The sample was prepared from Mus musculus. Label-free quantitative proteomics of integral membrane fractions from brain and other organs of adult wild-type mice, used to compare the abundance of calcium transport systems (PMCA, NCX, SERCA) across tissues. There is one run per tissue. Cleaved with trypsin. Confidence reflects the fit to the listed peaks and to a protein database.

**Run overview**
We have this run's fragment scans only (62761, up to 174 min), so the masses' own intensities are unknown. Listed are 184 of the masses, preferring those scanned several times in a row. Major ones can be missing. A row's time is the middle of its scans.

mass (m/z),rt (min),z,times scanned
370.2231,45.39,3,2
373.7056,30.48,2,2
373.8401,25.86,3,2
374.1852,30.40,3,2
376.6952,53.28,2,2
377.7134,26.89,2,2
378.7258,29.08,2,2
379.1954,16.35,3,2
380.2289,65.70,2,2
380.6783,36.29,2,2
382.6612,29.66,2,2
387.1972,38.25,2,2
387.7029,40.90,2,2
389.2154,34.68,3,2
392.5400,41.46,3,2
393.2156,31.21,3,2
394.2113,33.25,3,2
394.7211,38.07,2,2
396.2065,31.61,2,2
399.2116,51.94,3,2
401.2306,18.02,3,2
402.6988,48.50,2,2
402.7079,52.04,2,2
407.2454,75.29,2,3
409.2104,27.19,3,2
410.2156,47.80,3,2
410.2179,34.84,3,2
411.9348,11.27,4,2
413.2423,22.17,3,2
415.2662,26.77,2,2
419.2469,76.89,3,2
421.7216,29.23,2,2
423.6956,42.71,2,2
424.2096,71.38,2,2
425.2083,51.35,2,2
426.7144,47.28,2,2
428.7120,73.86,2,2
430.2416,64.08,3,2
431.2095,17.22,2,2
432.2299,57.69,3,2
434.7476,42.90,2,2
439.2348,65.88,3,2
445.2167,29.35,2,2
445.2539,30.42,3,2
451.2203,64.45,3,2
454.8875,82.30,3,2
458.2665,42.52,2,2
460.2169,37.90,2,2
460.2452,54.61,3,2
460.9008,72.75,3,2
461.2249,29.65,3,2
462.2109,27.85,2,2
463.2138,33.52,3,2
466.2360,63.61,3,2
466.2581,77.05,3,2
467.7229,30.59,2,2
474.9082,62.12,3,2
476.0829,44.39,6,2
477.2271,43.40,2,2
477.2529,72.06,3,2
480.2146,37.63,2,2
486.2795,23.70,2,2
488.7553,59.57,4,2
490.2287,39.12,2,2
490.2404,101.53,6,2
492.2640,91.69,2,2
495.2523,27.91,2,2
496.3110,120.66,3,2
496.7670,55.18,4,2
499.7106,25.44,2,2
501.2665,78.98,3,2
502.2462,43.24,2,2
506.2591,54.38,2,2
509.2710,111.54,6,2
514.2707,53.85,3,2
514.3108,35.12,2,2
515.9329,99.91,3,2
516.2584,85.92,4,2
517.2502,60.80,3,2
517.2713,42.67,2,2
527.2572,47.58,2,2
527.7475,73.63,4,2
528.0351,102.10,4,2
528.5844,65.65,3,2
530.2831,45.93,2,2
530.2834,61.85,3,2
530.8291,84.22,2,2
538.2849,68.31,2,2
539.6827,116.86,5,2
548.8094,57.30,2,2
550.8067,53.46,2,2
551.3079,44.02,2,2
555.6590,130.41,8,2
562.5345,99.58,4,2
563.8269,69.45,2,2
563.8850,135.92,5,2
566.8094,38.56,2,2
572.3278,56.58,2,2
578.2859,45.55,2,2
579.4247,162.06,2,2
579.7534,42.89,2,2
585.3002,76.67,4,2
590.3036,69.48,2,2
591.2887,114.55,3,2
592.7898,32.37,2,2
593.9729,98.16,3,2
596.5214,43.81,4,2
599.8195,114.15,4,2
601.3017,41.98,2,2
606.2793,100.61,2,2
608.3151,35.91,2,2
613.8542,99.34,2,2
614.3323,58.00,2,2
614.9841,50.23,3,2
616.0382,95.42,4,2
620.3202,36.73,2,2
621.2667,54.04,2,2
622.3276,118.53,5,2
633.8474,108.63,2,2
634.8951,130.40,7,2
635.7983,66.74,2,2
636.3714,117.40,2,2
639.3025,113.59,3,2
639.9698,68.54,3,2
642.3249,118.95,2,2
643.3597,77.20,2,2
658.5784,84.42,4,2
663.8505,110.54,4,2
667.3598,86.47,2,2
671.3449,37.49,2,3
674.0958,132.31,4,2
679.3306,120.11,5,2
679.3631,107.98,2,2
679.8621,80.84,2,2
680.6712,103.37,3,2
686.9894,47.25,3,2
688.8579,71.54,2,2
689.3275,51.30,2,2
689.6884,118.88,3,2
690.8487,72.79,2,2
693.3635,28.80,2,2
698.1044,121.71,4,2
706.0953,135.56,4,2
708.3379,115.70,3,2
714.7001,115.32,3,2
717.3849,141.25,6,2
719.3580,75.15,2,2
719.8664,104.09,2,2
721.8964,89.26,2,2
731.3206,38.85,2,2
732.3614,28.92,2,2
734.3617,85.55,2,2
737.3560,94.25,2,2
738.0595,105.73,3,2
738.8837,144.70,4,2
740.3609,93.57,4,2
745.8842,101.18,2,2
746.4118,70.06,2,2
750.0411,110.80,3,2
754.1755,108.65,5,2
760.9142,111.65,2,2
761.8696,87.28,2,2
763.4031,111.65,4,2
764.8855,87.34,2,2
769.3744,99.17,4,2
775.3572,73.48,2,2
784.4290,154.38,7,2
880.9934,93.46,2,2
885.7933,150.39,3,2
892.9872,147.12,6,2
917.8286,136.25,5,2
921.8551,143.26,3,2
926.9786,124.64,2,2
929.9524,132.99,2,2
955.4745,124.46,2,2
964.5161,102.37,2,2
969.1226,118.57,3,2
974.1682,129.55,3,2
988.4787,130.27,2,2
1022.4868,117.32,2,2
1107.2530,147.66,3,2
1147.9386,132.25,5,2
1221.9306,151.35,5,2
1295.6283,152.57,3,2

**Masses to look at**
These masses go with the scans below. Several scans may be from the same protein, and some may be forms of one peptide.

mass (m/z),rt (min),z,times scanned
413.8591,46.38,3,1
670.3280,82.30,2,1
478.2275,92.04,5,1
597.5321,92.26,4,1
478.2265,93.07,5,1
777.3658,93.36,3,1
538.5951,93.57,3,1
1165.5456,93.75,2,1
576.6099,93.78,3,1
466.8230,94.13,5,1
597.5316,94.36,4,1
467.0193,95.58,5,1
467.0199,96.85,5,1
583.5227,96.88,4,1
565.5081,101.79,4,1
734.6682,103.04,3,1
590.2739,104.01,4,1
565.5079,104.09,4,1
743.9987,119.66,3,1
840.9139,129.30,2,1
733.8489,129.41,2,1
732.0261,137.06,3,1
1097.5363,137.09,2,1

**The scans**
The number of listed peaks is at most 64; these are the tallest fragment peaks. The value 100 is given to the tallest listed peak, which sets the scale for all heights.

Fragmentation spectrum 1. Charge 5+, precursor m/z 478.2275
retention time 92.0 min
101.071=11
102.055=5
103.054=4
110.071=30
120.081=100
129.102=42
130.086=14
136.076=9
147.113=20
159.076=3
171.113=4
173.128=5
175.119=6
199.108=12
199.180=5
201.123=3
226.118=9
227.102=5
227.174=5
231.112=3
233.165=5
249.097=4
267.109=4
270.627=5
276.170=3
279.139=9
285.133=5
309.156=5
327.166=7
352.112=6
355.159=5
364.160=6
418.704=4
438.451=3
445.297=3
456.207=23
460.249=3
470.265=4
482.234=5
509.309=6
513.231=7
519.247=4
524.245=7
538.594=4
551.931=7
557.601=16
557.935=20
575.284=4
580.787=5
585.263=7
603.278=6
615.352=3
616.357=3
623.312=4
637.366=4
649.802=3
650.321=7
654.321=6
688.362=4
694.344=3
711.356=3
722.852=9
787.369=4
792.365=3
First choice: TPQEFNPEHFLDDNH(cam)SFKK - about even or TPQEFNPEHFLDD(cam)NHSFKK - less likely or TPQEFNPEHFLD(cam)DNHSFKK - less likely
From: Cytochrome P450 2F2 (Cyp2f2, P33267), if the peptide is right
Labelled peaks (top candidate): 147.113 is y1; 509.309 is y4; 524.245 is y8++; 580.787 is y9++; 654.321 is y10++; 722.852 is y11++; 482.234 is y11+++; 787.369 is y12++; 557.601 is y13+++; 199.108 is b2; 327.166 is b3; 456.207 is b4; 603.278 is b5; 129.102 is y1-H2O; 130.086 is y1-NH3; 309.156 is b3-H2O; 585.263 is b5-H2O; 171.113 is a2; 575.284 is a5; 226.118 is internal PQ; 227.102 is internal PE; 249.097 is internal EH-H2O; 267.109 is internal EH; 276.170 is internal FK; 285.133 is internal HF; 355.159 is internal PQE; 364.160 is internal PEH; 101.071 is Q immonium; 102.055 is E immonium; 110.071 is H immonium; 120.081 is F immonium; 557.935 is y13+++ 13C

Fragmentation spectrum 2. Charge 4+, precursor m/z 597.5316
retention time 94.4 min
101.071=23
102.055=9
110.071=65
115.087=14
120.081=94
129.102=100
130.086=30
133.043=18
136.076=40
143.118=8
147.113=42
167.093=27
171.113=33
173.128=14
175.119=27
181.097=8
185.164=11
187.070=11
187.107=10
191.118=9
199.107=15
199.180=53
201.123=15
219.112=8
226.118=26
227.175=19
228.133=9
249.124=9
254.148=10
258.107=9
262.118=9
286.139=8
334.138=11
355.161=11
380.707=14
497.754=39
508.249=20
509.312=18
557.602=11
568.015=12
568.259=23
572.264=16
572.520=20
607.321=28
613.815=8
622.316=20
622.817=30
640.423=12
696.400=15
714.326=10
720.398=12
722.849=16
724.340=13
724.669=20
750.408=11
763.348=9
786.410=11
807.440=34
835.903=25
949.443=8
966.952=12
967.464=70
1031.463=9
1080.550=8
First choice: TPQEFNPEH(cam)FLDDNHSFKK - less likely or TPQEFNPEHFLDDNH(cam)SFKK - less likely or TPQEFNPEHFLDD(cam)NHSFKK - less likely
From: Cytochrome P450 2F2 (Cyp2f2, P33267), if the peptide is right
Labelled peaks (top candidate): 147.113 is y1; 509.312 is y4; 380.707 is y6++; 722.849 is y11++; 835.903 is y13++; 557.602 is y13+++; 199.107 is b2; 129.102 is y1-H2O; 130.086 is y1-NH3; 714.326 is y11-NH3++; 181.097 is b2-H2O; 171.113 is a2; 355.161 is internal PQE; 101.071 is Q immonium; 102.055 is E immonium; 110.071 is H immonium; 120.081 is F immonium

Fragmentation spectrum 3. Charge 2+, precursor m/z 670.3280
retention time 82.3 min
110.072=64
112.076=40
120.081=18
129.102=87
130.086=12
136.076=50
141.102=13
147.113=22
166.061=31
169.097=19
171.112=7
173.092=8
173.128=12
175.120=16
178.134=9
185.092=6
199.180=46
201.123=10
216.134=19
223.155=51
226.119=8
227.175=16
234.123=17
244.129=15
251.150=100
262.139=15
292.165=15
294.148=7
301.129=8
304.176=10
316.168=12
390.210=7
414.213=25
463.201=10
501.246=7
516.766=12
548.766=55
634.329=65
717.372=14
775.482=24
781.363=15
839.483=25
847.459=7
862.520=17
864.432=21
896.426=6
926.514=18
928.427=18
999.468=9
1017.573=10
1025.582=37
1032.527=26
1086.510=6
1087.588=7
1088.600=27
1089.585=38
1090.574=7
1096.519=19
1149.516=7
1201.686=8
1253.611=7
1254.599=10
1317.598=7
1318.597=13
First choice: KS(fo)PAFM(ox)PFSAGR - more likely than not or K(fo)SPAFM(ox)PFSAGR - less likely
From: Cytochrome P450 2F2 (Cyp2f2, P33267)
Labelled peaks (top candidate): 175.120 is y1; 390.210 is y4; 634.329 is y6; 781.363 is y7; 928.427 is y8; 999.468 is y9; 1096.519 is y10; 548.766 is y10++; 244.129 is b2; 864.432 is y8-CH4SO; 1032.527 is y10-CH4SO; 516.766 is y10-CH4SO++; 226.119 is b2-H2O; 216.134 is a2; 120.081 is F immonium

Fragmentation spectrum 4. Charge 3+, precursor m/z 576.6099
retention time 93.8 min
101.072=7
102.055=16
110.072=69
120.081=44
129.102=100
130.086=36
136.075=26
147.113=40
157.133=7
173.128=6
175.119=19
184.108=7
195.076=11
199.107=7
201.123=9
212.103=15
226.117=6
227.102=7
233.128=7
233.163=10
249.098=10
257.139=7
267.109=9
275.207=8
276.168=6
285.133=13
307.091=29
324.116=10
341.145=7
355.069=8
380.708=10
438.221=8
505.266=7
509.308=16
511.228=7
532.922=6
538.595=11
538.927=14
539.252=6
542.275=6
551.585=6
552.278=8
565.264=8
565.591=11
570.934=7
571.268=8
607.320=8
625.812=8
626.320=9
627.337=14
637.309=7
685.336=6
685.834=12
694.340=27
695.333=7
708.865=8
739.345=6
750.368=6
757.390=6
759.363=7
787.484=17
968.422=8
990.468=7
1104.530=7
First choice: NPEHFLDDNHSFKK - almost certain
From: Cytochrome P450 2F2 (Cyp2f2, P33267)
Labelled peaks: 147.113 is y1; 275.207 is y2; 509.308 is y4; 380.708 is y6++; 438.221 is y7++; 990.468 is y8; 552.278 is y9++; 625.812 is y10++; 694.340 is y11++; 538.595 is y13+++; 212.103 is b2; 341.145 is b3; 129.102 is y1-H2O; 130.086 is y1-NH3; 685.336 is y11-H2O++; 685.834 is y11-NH3++; 195.076 is b2-NH3; 324.116 is b3-NH3; 184.108 is a2; 570.934 is p-NH3+++; 199.107 is internal PE-CO; 227.102 is internal PE; 249.098 is internal EH-H2O; 257.139 is internal HF-CO; 267.109 is internal EH; 276.168 is internal FK; 285.133 is internal HF; 511.228 is internal PEHF; 739.345 is internal PEHFLD; 102.055 is E immonium; 110.072 is H immonium; 120.081 is F immonium; 538.927 is y13+++ 13C; 571.268 is p-NH3+++ 13C

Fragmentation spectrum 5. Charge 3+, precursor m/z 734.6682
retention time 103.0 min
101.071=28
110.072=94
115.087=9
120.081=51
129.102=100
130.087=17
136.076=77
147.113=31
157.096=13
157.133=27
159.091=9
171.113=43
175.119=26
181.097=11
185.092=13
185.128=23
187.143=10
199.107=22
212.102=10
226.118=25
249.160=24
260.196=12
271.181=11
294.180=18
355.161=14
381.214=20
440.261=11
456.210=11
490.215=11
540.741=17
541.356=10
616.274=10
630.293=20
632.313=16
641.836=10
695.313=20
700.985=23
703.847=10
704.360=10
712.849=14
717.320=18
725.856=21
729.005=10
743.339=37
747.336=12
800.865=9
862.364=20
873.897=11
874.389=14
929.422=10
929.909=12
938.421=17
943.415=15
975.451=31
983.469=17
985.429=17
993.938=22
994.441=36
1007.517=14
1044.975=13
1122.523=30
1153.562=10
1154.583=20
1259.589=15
First choice: TPQEFNPEHFLDDNHSFK - almost certain
From: Cytochrome P450 2F2 (Cyp2f2, P33267)
Labelled peaks: 147.113 is y1; 294.180 is y2; 381.214 is y3; 632.313 is y5; 747.336 is y6; 862.364 is y7; 975.451 is y8; 1122.523 is y9; 1259.589 is y10; 630.293 is y10++; 743.339 is y12++; 873.897 is y14++; 938.421 is y15++; 700.985 is y17+++; 199.107 is b2; 456.210 is b4; 717.320 is b6; 943.415 is b8; 540.741 is b9++; 129.102 is y1-H2O; 130.087 is y1-NH3; 929.422 is y15-H2O++; 929.909 is y15-NH3++; 993.938 is y16-NH3++; 181.097 is b2-H2O; 171.113 is a2; 212.102 is internal NP; 226.118 is internal PQ; 355.161 is internal PQE; 616.274 is internal PQEFN; 101.071 is Q immonium; 110.072 is H immonium; 120.081 is F immonium; 994.441 is y16-NH3++ 13C

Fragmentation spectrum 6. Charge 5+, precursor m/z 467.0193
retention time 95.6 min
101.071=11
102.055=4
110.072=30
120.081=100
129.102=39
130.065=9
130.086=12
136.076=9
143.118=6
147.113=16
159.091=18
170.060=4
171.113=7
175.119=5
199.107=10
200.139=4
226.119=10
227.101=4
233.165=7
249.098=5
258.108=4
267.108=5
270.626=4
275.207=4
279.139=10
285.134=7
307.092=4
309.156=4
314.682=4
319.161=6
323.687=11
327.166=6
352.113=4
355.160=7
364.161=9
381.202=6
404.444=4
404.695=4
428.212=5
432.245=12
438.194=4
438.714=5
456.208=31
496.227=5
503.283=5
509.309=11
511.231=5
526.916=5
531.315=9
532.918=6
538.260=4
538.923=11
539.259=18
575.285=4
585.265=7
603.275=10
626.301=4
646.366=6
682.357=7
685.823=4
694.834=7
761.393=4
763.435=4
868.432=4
Against scan 5, this peptide measures about 129.08 Da heavier. The peaks in common include that scan's b2, b4 and y1. Moved by the same mass, divided by the ion's charge: scan 5's y5 to 761.393 (y6 here), y10++ to 694.834 (y11++ here).
First choice: TPQEFNPEHFLDDN(deam)HSFKK - almost certain
From: Cytochrome P450 2F2 (Cyp2f2, P33267)
Labelled peaks: 147.113 is y1; 275.207 is y2; 509.309 is y4; 646.366 is y5; 323.687 is y5++; 761.393 is y6; 381.202 is y6++; 438.714 is y7++; 496.227 is y8++; 626.301 is y10++; 694.834 is y11++; 538.923 is y13+++; 199.107 is b2; 327.166 is b3; 456.208 is b4; 603.275 is b5; 129.102 is y1-H2O; 130.086 is y1-NH3; 314.682 is y5-H2O++; 685.823 is y11-H2O++; 309.156 is b3-H2O; 438.194 is b4-H2O; 585.265 is b5-H2O; 171.113 is a2; 428.212 is a4; 575.285 is a5; 226.119 is internal PQ; 227.101 is internal PE; 249.098 is internal EH-H2O; 258.108 is internal QE; 267.108 is internal EH; 285.134 is internal HF; 355.160 is internal PQE; 364.161 is internal PEH; 511.231 is internal PEHF; 101.071 is Q immonium; 102.055 is E immonium; 110.072 is H immonium; 120.081 is F immonium; 539.259 is y13+++ 13C

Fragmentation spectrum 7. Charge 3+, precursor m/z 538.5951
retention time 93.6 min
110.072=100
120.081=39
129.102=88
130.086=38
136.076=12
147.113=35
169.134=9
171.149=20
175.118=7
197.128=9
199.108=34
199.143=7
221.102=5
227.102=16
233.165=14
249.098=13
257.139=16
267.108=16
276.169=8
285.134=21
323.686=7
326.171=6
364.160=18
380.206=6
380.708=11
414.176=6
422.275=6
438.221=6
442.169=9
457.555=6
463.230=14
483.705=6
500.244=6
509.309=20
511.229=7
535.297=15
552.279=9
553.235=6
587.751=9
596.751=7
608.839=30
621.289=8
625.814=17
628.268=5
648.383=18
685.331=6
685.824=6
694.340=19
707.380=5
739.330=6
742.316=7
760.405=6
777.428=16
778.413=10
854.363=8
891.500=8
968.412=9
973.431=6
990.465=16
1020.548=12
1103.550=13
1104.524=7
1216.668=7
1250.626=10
Compared with scan 4, this peptide measures about 114.04 Da lighter. Recurring here: scan 4's y1, y4, y6++, y7++, y8, y9++, y10++ and y11++. Shifted by that mass: scan 4's b3 to 227.102 (b2 here).
First choice: PEHFLDDNHSFKK - almost certain
From: Cytochrome P450 2F2 (Cyp2f2, P33267)
Labelled peaks: 147.113 is y1; 422.275 is y3; 509.309 is y4; 323.686 is y5++; 760.405 is y6; 380.708 is y6++; 438.221 is y7++; 990.465 is y8; 1103.550 is y9; 552.279 is y9++; 1250.626 is y10; 625.814 is y10++; 694.340 is y11++; 463.230 is y11+++; 227.102 is b2; 364.160 is b3; 511.229 is b4; 739.330 is b6; 854.363 is b7; 968.412 is b8; 553.235 is b9++; 596.751 is b10++; 129.102 is y1-H2O; 130.086 is y1-NH3; 973.431 is y8-NH3; 685.331 is y11-H2O++; 685.824 is y11-NH3++; 587.751 is b10-H2O++; 199.108 is a2; 249.098 is internal EH-H2O; 257.139 is internal HF-CO; 267.108 is internal EH; 276.169 is internal FK; 285.134 is internal HF; 414.176 is internal EHF; 110.072 is H immonium; 120.081 is F immonium

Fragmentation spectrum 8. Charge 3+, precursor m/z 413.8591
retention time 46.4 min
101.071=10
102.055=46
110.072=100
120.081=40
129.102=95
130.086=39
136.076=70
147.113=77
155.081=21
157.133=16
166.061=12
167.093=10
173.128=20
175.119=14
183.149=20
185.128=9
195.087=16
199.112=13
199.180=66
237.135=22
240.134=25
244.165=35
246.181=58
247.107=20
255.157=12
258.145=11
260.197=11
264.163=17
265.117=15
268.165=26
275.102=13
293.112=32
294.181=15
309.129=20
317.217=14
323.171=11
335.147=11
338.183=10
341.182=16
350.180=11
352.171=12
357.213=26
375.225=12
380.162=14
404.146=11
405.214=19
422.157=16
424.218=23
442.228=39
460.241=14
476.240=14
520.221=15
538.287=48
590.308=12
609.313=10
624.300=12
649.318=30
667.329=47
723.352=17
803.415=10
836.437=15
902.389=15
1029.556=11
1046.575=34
First choice: TVHYDSDQFK - almost certain
From: Cytochrome P450 2F2 (Cyp2f2, P33267)
Labelled peaks: 147.113 is y1; 294.181 is y2; 624.300 is y5; 902.389 is y7; 520.221 is y8++; 338.183 is b3; 129.102 is y1-H2O; 130.086 is y1-NH3; 405.214 is y3-NH3; 173.128 is a2; 101.071 is Q immonium; 110.072 is H immonium; 120.081 is F immonium; 136.076 is Y immonium

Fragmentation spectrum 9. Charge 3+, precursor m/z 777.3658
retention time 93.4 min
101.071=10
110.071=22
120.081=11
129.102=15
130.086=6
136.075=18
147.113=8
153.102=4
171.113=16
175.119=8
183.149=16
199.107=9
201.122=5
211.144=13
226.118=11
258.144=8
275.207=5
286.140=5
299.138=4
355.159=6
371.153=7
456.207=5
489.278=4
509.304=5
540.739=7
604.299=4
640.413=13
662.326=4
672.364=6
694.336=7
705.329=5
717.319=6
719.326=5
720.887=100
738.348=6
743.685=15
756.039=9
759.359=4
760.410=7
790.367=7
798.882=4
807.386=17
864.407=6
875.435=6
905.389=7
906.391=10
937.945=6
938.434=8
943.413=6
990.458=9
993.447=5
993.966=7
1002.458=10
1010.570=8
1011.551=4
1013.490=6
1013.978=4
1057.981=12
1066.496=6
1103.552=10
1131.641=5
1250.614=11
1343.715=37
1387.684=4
Relative to scan 6, this peptide measures about 0.98 Da lighter. Recurring here: scan 6's b2, b4, y1, y2 and y4. Moved by the same mass, divided by the ion's charge: scan 6's y6 to 760.410, y11++ to 694.336.
First choice: TPQEFNPEHFLDDNHSFKK - almost certain
From: Cytochrome P450 2F2 (Cyp2f2, P33267)
Labelled peaks: 147.113 is y1; 275.207 is y2; 509.304 is y4; 760.410 is y6; 875.435 is y7; 990.458 is y8; 1103.552 is y9; 1250.614 is y10; 1387.684 is y11; 694.336 is y11++; 807.386 is y13++; 864.407 is y14++; 937.945 is y15++; 1002.458 is y16++; 1066.496 is y17++; 743.685 is y18+++; 199.107 is b2; 456.207 is b4; 717.319 is b6; 943.413 is b8; 540.739 is b9++; 129.102 is y1-H2O; 130.086 is y1-NH3; 798.882 is y13-NH3++; 993.447 is y16-H2O++; 1057.981 is y17-NH3++; 719.326 is b12-H2O++; 171.113 is a2; 355.159 is internal PQE; 101.071 is Q immonium; 110.071 is H immonium; 120.081 is F immonium

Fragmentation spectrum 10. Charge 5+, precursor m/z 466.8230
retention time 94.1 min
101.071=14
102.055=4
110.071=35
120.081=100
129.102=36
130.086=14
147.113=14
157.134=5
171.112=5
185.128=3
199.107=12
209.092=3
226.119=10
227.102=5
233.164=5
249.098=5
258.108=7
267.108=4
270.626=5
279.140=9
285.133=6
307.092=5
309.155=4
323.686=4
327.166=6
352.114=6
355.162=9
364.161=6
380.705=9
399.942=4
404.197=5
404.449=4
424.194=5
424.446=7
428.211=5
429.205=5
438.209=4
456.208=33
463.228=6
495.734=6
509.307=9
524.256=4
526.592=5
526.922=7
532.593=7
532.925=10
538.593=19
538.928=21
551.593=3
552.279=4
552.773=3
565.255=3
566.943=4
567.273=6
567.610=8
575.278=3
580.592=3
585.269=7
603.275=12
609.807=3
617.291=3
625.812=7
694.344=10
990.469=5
Same neutral mass as scan 9, at another charge. The peaks in common include that scan's b2, b4, y1, y4, y8 and y11++.
First choice: TPQEFNPEHFLDDNHSFKK - almost certain
From: Cytochrome P450 2F2 (Cyp2f2, P33267)
Labelled peaks: 147.113 is y1; 509.307 is y4; 323.686 is y5++; 380.705 is y6++; 990.469 is y8; 495.734 is y8++; 552.279 is y9++; 625.812 is y10++; 694.344 is y11++; 463.228 is y11+++; 538.593 is y13+++; 199.107 is b2; 327.166 is b3; 456.208 is b4; 603.275 is b5; 129.102 is y1-H2O; 130.086 is y1-NH3; 617.291 is y10-NH3++; 309.155 is b3-H2O; 585.269 is b5-H2O; 171.112 is a2; 428.211 is a4; 575.278 is a5; 209.092 is internal PE-H2O; 226.119 is internal PQ; 227.102 is internal PE; 249.098 is internal EH-H2O; 258.108 is internal QE; 267.108 is internal EH; 285.133 is internal HF; 355.162 is internal PQE; 364.161 is internal PEH; 101.071 is Q immonium; 102.055 is E immonium; 110.071 is H immonium; 120.081 is F immonium; 538.928 is y13+++ 13C

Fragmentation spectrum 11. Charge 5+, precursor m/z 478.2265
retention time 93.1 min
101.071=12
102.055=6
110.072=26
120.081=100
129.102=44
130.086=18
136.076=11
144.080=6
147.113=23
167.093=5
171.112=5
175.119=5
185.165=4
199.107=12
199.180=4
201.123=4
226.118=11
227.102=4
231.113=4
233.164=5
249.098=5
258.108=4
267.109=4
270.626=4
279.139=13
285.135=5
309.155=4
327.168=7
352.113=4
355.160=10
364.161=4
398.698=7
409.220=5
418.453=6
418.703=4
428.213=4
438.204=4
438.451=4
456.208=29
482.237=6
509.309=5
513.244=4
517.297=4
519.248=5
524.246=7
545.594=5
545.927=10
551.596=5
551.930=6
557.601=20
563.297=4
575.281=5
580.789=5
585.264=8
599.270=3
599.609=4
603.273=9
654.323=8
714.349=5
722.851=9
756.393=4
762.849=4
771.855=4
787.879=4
Against scan 10, the neutral mass is about 57.02 Da heavier. Recurring here: scan 10's b2, b3, b4, b5, y1 and y4. Moved by the same mass, divided by the ion's charge: that scan's y6++ to 409.220, y8++ to 524.246, y9++ to 580.789, y10++ to 654.323, y11++ to 722.851.
First choice: TPQEFNPEHFLDDNH(cam)SFKK - more likely than not
From: Cytochrome P450 2F2 (Cyp2f2, P33267), if the peptide is right
Labelled peaks: 147.113 is y1; 509.309 is y4; 409.220 is y6++; 524.246 is y8++; 580.789 is y9++; 654.323 is y10++; 722.851 is y11++; 482.237 is y11+++; 557.601 is y13+++; 199.107 is b2; 327.168 is b3; 456.208 is b4; 603.273 is b5; 129.102 is y1-H2O; 130.086 is y1-NH3; 309.155 is b3-H2O; 585.264 is b5-H2O; 171.112 is a2; 428.213 is a4; 575.281 is a5; 226.118 is internal PQ; 227.102 is internal PE; 249.098 is internal EH-H2O; 258.108 is internal QE; 267.109 is internal EH; 285.135 is internal HF; 355.160 is internal PQE; 364.161 is internal PEH; 513.244 is internal HFLD; 101.071 is Q immonium; 102.055 is E immonium; 110.072 is H immonium; 120.081 is F immonium

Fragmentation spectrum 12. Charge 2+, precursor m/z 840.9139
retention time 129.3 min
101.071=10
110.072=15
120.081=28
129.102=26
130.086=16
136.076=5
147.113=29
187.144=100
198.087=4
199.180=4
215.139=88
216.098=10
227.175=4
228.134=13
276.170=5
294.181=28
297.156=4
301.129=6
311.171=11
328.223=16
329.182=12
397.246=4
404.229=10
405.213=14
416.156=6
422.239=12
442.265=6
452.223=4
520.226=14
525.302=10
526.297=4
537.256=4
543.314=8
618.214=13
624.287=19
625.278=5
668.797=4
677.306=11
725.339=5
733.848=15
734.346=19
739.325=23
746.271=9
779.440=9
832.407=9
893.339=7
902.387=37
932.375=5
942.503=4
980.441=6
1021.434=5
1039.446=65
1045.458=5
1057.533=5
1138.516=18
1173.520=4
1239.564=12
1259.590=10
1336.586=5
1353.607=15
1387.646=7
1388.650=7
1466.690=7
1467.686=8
Against scan 8, this peptide measures about 441.26 Da heavier. Recurring here: scan 8's y1, y2, y7 and y8++. Shifted by that mass: that scan's b3 to 779.440 (b7 here).
First choice: TLLNTVHYDSDQFK - almost certain
From: Cytochrome P450 2F2 (Cyp2f2, P33267)
Labelled peaks: 147.113 is y1; 294.181 is y2; 422.239 is y3; 739.325 is y6; 902.387 is y7; 1039.446 is y8; 520.226 is y8++; 1138.516 is y9; 1239.564 is y10; 1353.607 is y11; 677.306 is y11++; 1466.690 is y12; 733.848 is y12++; 215.139 is b2; 328.223 is b3; 442.265 is b4; 543.314 is b5; 779.440 is b7; 942.503 is b8; 1057.533 is b9; 1259.590 is b11; 1387.646 is b12; 129.102 is y1-H2O; 130.086 is y1-NH3; 276.170 is y2-H2O; 404.229 is y3-H2O; 405.213 is y3-NH3; 1021.434 is y8-H2O; 1336.586 is y11-NH3; 668.797 is y11-NH3++; 725.339 is y12-NH3++; 525.302 is b5-H2O; 187.144 is a2; 832.407 is p-NH3++; 198.087 is internal NT-H2O; 199.180 is internal LL-CO; 216.098 is internal NT; 227.175 is internal LL; 228.134 is internal LN; 301.129 is internal HY; 311.171 is internal LNT-H2O; 329.182 is internal LNT; 416.156 is internal HYD; 452.223 is internal NTVH; 101.071 is Q immonium; 110.072 is H immonium; 120.081 is F immonium; 136.076 is Y immonium; 734.346 is y12++ 13C; 1388.650 is b12 13C; 1467.686 is y12 13C

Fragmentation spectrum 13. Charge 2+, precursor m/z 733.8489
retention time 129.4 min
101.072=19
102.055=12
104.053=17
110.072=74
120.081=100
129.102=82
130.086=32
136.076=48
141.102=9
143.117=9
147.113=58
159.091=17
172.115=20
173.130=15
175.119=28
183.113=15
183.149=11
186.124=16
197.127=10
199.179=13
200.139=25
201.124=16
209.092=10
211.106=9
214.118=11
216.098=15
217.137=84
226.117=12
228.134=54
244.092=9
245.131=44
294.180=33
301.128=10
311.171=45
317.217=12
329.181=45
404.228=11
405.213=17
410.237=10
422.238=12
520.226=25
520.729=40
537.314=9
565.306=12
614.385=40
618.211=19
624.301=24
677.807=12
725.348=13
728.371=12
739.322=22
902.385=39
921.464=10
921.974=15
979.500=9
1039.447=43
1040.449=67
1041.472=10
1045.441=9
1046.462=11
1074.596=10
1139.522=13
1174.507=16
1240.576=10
Compared with scan 12, the neutral mass is about 214.13 Da lighter. The peaks in common include scan 12's y1, y2, y3, y6, y7, y8 and y8++. Shifted by that mass: scan 12's b4 to 228.134 (b2 here), b5 to 329.181 (b3 here), b7 to 565.306 (b5 here), b8 to 728.371 (b6 here).
First choice: LNTVHYDSDQFK - almost certain
From: Cytochrome P450 2F2 (Cyp2f2, P33267)
Labelled peaks: 147.113 is y1; 294.180 is y2; 422.238 is y3; 624.301 is y5; 739.322 is y6; 902.385 is y7; 1039.447 is y8; 520.226 is y8++; 228.134 is b2; 329.181 is b3; 565.306 is b5; 728.371 is b6; 129.102 is y1-H2O; 130.086 is y1-NH3; 404.228 is y3-H2O; 405.213 is y3-NH3; 211.106 is b2-NH3; 311.171 is b3-H2O; 410.237 is b4-H2O; 200.139 is a2; 537.314 is a5; 173.130 is internal TV-CO; 183.113 is internal TV-H2O; 201.124 is internal TV; 216.098 is internal NT; 244.092 is internal DQ; 301.128 is internal HY; 101.072 is Q immonium; 110.072 is H immonium; 120.081 is F immonium; 136.076 is Y immonium

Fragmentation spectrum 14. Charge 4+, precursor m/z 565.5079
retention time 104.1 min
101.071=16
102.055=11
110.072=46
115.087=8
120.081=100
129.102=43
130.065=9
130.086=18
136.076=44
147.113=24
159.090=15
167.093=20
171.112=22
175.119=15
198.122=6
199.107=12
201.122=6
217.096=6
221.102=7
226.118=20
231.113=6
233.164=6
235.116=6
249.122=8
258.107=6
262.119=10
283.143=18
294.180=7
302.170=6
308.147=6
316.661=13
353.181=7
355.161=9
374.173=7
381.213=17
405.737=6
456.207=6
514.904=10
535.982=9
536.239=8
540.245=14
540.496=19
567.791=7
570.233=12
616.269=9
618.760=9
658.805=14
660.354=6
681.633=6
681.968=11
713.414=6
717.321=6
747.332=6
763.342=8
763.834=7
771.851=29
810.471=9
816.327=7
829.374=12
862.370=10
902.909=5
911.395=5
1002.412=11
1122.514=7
Against scan 5, this peptide measures about 57.02 Da heavier. Recurring here: scan 5's b4, b6, y1, y2, y3, y6, y7 and y9. Shifted by that mass, divided by the ion's charge: that scan's y10++ to 658.805, y12++ to 771.851.
First choice: TPQEFNPEH(cam)FLDDNHSFK - highly likely
From: Cytochrome P450 2F2 (Cyp2f2, P33267)
Labelled peaks: 147.113 is y1; 294.180 is y2; 381.213 is y3; 316.661 is y5++; 747.332 is y6; 374.173 is y6++; 862.370 is y7; 1122.514 is y9; 658.805 is y10++; 771.851 is y12++; 514.904 is y12+++; 540.245 is y17++++; 199.107 is b2; 456.207 is b4; 717.321 is b6; 129.102 is y1-H2O; 130.086 is y1-NH3; 308.147 is y5-NH3++; 763.342 is y12-NH3++; 171.112 is a2; 198.122 is internal PQ-CO; 226.118 is internal PQ; 258.107 is internal QE; 262.119 is internal FN; 355.161 is internal PQE; 616.269 is internal PQEFN; 101.071 is Q immonium; 102.055 is E immonium; 110.072 is H immonium; 120.081 is F immonium; 540.496 is y17++++ 13C

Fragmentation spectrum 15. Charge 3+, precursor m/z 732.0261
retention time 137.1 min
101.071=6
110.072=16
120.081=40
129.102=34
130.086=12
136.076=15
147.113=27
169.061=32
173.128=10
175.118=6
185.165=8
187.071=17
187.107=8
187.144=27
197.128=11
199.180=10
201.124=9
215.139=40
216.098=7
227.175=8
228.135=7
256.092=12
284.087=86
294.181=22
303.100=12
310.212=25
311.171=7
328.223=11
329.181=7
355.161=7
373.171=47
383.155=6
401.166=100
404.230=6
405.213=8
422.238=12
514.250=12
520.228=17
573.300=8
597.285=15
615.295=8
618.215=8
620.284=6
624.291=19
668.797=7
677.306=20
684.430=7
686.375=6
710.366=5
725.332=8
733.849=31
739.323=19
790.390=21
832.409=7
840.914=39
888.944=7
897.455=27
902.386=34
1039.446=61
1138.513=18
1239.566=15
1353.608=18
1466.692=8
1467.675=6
Relative to scan 12, this peptide measures about 513.24 Da heavier. Shared peaks include that scan's y8, y8++, y9, y10, y11, y11++, y12 and y12++.
First choice: (fo)-GTDVITLLNTVHYDSDQFK - more likely than not
From: Cytochrome P450 2F2 (Cyp2f2, P33267), if the peptide is right
Labelled peaks: 147.113 is y1; 294.181 is y2; 422.238 is y3; 739.323 is y6; 902.386 is y7; 1039.446 is y8; 520.228 is y8++; 1138.513 is y9; 1239.566 is y10; 620.284 is y10++; 1353.608 is y11; 677.306 is y11++; 1466.692 is y12; 733.849 is y12++; 790.390 is y13++; 840.914 is y14++; 897.455 is y15++; 187.071 is b2; 401.166 is b4; 514.250 is b5; 615.295 is b6; 129.102 is y1-H2O; 130.086 is y1-NH3; 404.230 is y3-H2O; 405.213 is y3-NH3; 668.797 is y11-NH3++; 725.332 is y12-NH3++; 888.944 is y15-NH3++; 169.061 is b2-H2O; 284.087 is b3-H2O; 383.155 is b4-H2O; 597.285 is b6-H2O; 710.366 is b7-H2O; 373.171 is a4; 173.128 is internal TV-CO; 187.144 is internal IT-CO; 197.128 is internal IT-H2O; 199.180 is internal LL-CO; 201.124 is internal TV; 215.139 is internal IT; 216.098 is internal NT; 227.175 is internal LL; 228.135 is internal LN; 310.212 is internal ITL-H2O; 311.171 is internal LNT-H2O; 328.223 is internal ITL; 329.181 is internal LNT; 101.071 is Q immonium; 110.072 is H immonium; 120.081 is F immonium; 136.076 is Y immonium

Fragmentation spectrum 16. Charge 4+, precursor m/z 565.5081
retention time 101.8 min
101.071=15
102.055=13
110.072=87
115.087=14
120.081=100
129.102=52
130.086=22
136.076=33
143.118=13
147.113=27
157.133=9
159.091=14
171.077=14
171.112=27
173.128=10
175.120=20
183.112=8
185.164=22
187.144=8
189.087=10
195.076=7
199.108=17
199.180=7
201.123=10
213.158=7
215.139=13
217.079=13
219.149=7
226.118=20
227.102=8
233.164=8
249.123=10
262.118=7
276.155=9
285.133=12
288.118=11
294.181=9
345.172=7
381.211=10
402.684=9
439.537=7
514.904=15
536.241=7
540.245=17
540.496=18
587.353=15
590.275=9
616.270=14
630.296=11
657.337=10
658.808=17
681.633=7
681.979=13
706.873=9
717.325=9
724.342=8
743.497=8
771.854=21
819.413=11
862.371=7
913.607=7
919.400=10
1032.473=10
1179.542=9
The same precursor as scan 14, but 2 min earlier. A modification may sit on another residue here, which would move the fragments between the two sites. Recurring here: that scan's b6, y1, y2, y3, y10++, y12++, y12+++ and y17++++.
First choice: TPQEFNPEHFLDDNH(cam)SFK - more likely than not
From: Cytochrome P450 2F2 (Cyp2f2, P33267), if the peptide is right
Labelled peaks: 147.113 is y1; 294.181 is y2; 381.211 is y3; 345.172 is y5++; 402.684 is y6++; 919.400 is y7; 1032.473 is y8; 1179.542 is y9; 590.275 is y9++; 658.808 is y10++; 439.537 is y10+++; 771.854 is y12++; 514.904 is y12+++; 540.245 is y17++++; 199.108 is b2; 717.325 is b6; 129.102 is y1-H2O; 130.086 is y1-NH3; 171.112 is a2; 226.118 is internal PQ; 227.102 is internal PE; 262.118 is internal FN; 285.133 is internal HF; 616.270 is internal PQEFN; 101.071 is Q immonium; 102.055 is E immonium; 110.072 is H immonium; 120.081 is F immonium; 540.496 is y17++++ 13C

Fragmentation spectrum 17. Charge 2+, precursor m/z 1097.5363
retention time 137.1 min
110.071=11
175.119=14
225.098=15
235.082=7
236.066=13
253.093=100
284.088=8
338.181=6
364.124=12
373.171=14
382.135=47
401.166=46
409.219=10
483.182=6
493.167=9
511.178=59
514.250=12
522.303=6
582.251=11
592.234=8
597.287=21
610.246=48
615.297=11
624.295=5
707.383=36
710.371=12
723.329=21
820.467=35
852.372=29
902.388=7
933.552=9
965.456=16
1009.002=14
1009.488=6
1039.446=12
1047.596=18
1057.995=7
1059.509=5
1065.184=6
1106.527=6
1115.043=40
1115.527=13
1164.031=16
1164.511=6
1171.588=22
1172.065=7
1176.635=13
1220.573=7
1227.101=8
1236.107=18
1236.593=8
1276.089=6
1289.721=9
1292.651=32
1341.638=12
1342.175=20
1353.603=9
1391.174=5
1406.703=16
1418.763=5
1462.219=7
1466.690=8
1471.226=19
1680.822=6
First choice: (fo)-GTDVITLLNTVHYDSDQFK - less likely
From: Cytochrome P450 2F2 (Cyp2f2, P33267), if the peptide is right
Labelled peaks: 624.295 is y5; 902.388 is y7; 1039.446 is y8; 1353.603 is y11; 1466.690 is y12; 1680.822 is y14; 401.166 is b4; 514.250 is b5; 615.297 is b6; 284.088 is b3-H2O; 597.287 is b6-H2O; 710.371 is b7-H2O; 373.171 is a4; 110.071 is H immonium

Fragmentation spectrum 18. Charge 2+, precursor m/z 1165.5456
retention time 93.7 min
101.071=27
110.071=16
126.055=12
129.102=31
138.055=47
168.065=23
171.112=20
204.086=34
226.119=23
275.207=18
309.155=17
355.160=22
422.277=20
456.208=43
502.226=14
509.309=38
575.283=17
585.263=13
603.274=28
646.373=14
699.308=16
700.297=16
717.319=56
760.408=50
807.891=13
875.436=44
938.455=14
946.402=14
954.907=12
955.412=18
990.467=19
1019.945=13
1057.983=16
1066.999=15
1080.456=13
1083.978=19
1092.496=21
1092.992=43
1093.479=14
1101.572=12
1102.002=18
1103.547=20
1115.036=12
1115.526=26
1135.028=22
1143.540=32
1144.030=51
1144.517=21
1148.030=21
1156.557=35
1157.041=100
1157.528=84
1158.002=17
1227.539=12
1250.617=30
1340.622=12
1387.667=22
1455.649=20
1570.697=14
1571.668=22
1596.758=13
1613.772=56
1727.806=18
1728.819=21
The same neutral mass as scan 9, in a different charge state and at about the same time. Shared peaks include that scan's y2, y4, y6, y7, y8, y9, y10 and y11.
First choice: TPQEFNPEHFLDDNHSFKK - almost certain
From: Cytochrome P450 2F2 (Cyp2f2, P33267)
Labelled peaks: 275.207 is y2; 422.277 is y3; 509.309 is y4; 646.373 is y5; 760.408 is y6; 875.436 is y7; 990.467 is y8; 1103.547 is y9; 1250.617 is y10; 1387.667 is y11; 1613.772 is y13; 1727.806 is y14; 1115.036 is y18++; 456.208 is b4; 603.274 is b5; 717.319 is b6; 1080.456 is b9; 1227.539 is b10; 1340.622 is b11; 1455.649 is b12; 1570.697 is b13; 954.907 is b16++; 1092.496 is b18++; 129.102 is y1-H2O; 1596.758 is y13-NH3; 1057.983 is y17-NH3++; 309.155 is b3-H2O; 585.263 is b5-H2O; 699.308 is b6-H2O; 700.297 is b6-NH3; 946.402 is b16-NH3++; 1019.945 is b17-NH3++; 1083.978 is b18-NH3++; 171.112 is a2; 575.283 is a5; 1156.557 is p-H2O++; 1157.041 is p-NH3++; 226.119 is internal PQ; 355.160 is internal PQE; 502.226 is internal PQEF; 101.071 is Q immonium; 110.071 is H immonium; 955.412 is b16++ 13C; 1092.992 is b18++ 13C; 1728.819 is y14 13C

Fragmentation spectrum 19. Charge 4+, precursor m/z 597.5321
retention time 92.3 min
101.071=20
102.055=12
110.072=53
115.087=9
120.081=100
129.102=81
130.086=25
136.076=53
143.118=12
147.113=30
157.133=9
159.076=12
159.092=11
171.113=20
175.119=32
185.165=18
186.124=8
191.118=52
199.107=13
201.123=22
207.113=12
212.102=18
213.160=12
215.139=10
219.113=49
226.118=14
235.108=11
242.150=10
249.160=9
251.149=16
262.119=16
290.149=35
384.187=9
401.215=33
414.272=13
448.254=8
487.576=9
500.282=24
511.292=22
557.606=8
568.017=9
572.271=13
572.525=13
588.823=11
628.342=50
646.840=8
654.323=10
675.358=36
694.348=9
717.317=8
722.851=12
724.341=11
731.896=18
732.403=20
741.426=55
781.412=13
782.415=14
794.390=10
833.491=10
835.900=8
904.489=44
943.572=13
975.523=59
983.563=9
First choice: TPQEFNPEHFLDDNH(cam)SFKK - less likely or TPQEFNPEHFLDDNHSFK(cam)K - less likely
From: Cytochrome P450 2F2 (Cyp2f2, P33267), if the peptide is right
Labelled peaks (top candidate): 147.113 is y1; 654.323 is y10++; 722.851 is y11++; 835.900 is y13++; 557.606 is y13+++; 199.107 is b2; 717.317 is b6; 129.102 is y1-H2O; 130.086 is y1-NH3; 572.271 is y9-NH3++; 171.113 is a2; 101.071 is Q immonium; 102.055 is E immonium; 110.072 is H immonium; 120.081 is F immonium

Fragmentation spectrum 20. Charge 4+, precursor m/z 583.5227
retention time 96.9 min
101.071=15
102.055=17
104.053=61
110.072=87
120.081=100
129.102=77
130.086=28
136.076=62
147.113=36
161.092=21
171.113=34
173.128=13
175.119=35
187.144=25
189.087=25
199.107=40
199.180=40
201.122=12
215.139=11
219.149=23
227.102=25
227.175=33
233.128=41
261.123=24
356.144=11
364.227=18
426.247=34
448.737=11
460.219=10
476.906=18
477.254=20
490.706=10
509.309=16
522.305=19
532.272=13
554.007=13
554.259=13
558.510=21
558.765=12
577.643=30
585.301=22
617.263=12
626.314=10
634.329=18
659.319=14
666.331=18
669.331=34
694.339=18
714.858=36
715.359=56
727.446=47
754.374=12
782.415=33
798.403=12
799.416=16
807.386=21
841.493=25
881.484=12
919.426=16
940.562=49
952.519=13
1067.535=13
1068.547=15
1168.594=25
The same neutral mass as scan 6, in a different charge state. A modification may sit on another residue here, which would move the fragments between the two sites. Shared peaks include that scan's b2, y1 and y4.
First choice: TPQEFN(deam)PEHFLDDNHSFKK - about even or TPQ(deam)EFNPEHFLDDNHSFKK - less likely
From: Cytochrome P450 2F2 (Cyp2f2, P33267), if the peptide is right
Labelled peaks (top candidate): 147.113 is y1; 509.309 is y4; 694.339 is y11++; 807.386 is y13++; 199.107 is b2; 129.102 is y1-H2O; 130.086 is y1-NH3; 171.113 is a2; 101.071 is Q immonium; 102.055 is E immonium; 110.072 is H immonium; 120.081 is F immonium

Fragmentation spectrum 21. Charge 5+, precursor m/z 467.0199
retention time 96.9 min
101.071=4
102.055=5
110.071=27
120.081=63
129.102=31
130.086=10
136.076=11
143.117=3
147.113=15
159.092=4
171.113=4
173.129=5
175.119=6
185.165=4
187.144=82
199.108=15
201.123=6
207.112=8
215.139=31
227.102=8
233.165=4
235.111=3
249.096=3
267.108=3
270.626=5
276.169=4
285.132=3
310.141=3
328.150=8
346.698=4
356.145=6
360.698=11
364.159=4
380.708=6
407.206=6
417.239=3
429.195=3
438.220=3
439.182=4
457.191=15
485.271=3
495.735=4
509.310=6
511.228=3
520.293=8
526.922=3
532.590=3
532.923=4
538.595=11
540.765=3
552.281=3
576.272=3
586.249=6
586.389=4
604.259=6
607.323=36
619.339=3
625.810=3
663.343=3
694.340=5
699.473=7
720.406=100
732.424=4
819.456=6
The same precursor as scan 6. A modification may sit on another residue here, which would move the fragments between the two sites. Recurring here: that scan's b2, y1 and y4.
First choice: TPQ(deam)EFNPEHFLDDNHSFKK - almost certain
From: Cytochrome P450 2F2 (Cyp2f2, P33267)
Labelled peaks: 147.113 is y1; 509.310 is y4; 380.708 is y6++; 438.220 is y7++; 495.735 is y8++; 552.281 is y9++; 625.810 is y10++; 694.340 is y11++; 538.595 is y13+++; 199.108 is b2; 328.150 is b3; 457.191 is b4; 604.259 is b5; 129.102 is y1-H2O; 130.086 is y1-NH3; 310.141 is b3-H2O; 439.182 is b4-H2O; 586.249 is b5-H2O; 171.113 is a2; 429.195 is a4; 356.145 is internal PQ(deam)E; 364.159 is internal PEH; 511.228 is internal PEHF; 102.055 is E immonium; 110.071 is H immonium; 120.081 is F immonium

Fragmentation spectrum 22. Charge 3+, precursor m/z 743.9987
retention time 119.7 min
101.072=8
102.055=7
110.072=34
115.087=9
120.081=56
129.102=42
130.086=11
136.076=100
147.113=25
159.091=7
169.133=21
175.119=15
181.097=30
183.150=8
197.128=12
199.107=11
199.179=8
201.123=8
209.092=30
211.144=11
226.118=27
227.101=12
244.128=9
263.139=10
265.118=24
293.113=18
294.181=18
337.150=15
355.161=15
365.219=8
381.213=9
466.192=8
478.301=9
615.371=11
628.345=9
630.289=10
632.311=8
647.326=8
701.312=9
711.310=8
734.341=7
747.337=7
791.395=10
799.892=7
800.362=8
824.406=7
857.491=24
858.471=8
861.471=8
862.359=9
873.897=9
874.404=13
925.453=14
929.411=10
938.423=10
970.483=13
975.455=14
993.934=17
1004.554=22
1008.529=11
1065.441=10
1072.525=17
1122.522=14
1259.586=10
Relative to scan 5, the neutral mass is about 27.99 Da heavier. Recurring here: that scan's y6, y7, y8, y9, y10, y10++, y14++ and y15++. Moved by the same mass: that scan's b2 to 227.101.
First choice: (fo)-TPQEFNPEHFLDDNHSFK - more likely than not
From: Cytochrome P450 2F2 (Cyp2f2, P33267), if the peptide is right
Labelled peaks: 147.113 is y1; 294.181 is y2; 381.213 is y3; 632.311 is y5; 747.337 is y6; 862.359 is y7; 975.455 is y8; 1122.522 is y9; 1259.586 is y10; 630.289 is y10++; 800.362 is y13++; 873.897 is y14++; 938.423 is y15++; 227.101 is b2; 355.161 is b3; 129.102 is y1-H2O; 130.086 is y1-NH3; 734.341 is y12-H2O++; 929.411 is y15-H2O++; 993.934 is y16-NH3++; 209.092 is b2-H2O; 337.150 is b3-H2O; 466.192 is b4-H2O; 102.055 is a1; 199.107 is a2; 101.072 is Q immonium; 110.072 is H immonium; 120.081 is F immonium; 874.404 is y14++ 13C

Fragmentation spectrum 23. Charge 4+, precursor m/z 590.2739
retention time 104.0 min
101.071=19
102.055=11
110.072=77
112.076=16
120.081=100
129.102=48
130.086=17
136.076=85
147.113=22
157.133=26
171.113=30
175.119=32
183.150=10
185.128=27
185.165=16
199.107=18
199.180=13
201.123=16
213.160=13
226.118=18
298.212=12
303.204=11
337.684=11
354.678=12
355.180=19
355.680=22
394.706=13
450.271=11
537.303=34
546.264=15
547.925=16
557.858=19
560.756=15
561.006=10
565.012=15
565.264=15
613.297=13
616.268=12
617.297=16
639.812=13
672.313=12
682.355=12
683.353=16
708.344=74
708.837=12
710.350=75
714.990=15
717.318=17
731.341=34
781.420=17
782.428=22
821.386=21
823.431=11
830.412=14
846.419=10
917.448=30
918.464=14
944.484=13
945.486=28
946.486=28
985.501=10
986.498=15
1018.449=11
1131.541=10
Relative to scan 10, the neutral mass is about 27.99 Da heavier. The peaks in common include that scan's b2 and y1. Moved by the same mass, divided by the ion's charge: that scan's y4 to 537.303, y5++ to 337.684, y6++ to 394.706, y8 to 1018.449, y10++ to 639.812.
First choice: TPQEFNPEHFLDDNHSFK(fo)K - highly likely
From: Cytochrome P450 2F2 (Cyp2f2, P33267)
Labelled peaks: 147.113 is y1; 303.204 is y2; 450.271 is y3; 537.303 is y4; 337.684 is y5++; 394.706 is y6++; 1018.449 is y8; 1131.541 is y9; 639.812 is y10++; 708.344 is y11++; 821.386 is y13++; 547.925 is y13+++; 565.012 is y18++++; 199.107 is b2; 717.318 is b6; 129.102 is y1-H2O; 130.086 is y1-NH3; 171.113 is a2; 616.268 is internal PQEFN; 101.071 is Q immonium; 102.055 is E immonium; 110.072 is H immonium; 120.081 is F immonium; 565.264 is y18++++ 13C

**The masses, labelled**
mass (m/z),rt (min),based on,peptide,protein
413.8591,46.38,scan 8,TVHYDSDQFK,Cyp2f2
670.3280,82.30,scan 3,KS(fo)PAFM(ox)PFSAGR (site uncertain),Cyp2f2
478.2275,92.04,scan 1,TPQEFNPEHFLDDNH(cam)SFKK (uncertain),"Cyp2f2, if the peptide is right"
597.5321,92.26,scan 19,TPQEFNPEHFLDDNH(cam)SFKK (only a guess),"Cyp2f2, if the peptide is right"
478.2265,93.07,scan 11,TPQEFNPEHFLDDNH(cam)SFKK (uncertain),"Cyp2f2, if the peptide is right"
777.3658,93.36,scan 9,TPQEFNPEHFLDDNHSFKK,Cyp2f2
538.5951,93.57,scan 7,PEHFLDDNHSFKK,Cyp2f2
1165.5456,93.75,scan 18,TPQEFNPEHFLDDNHSFKK,Cyp2f2
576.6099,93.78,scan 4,NPEHFLDDNHSFKK,Cyp2f2
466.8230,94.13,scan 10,TPQEFNPEHFLDDNHSFKK,Cyp2f2
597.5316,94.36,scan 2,TPQEFNPEH(cam)FLDDNHSFKK (only a guess),"Cyp2f2, if the peptide is right"
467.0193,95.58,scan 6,TPQEFNPEHFLDDN(deam)HSFKK,Cyp2f2
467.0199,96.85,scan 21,TPQ(deam)EFNPEHFLDDNHSFKK,Cyp2f2
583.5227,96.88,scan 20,TPQEFN(deam)PEHFLDDNHSFKK (uncertain),"Cyp2f2, if the peptide is right"
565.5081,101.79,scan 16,TPQEFNPEHFLDDNH(cam)SFK (uncertain),"Cyp2f2, if the peptide is right"
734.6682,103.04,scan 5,TPQEFNPEHFLDDNHSFK,Cyp2f2
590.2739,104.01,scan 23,TPQEFNPEHFLDDNHSFK(fo)K,Cyp2f2
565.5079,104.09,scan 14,TPQEFNPEH(cam)FLDDNHSFK,Cyp2f2
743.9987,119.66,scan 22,(fo)-TPQEFNPEHFLDDNHSFK (uncertain),"Cyp2f2, if the peptide is right"
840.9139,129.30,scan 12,TLLNTVHYDSDQFK,Cyp2f2
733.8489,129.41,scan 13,LNTVHYDSDQFK,Cyp2f2
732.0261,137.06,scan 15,(fo)-GTDVITLLNTVHYDSDQFK (uncertain),"Cyp2f2, if the peptide is right"
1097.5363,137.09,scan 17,(fo)-GTDVITLLNTVHYDSDQFK (only a guess),"Cyp2f2, if the peptide is right"

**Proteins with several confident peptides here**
- Scans 3, 4, 5, 6, 7, 8, 9, 10, 12, 13, 14, 18, 21 and 23: 8 peptides of Cytochrome P450 2F2 (Cyp2f2, P33267). These scans cover residues 390-433 of its 491 residues. Scans 1, 2, 11, 15, 16, 17, 19, 20 and 22 may belong here too.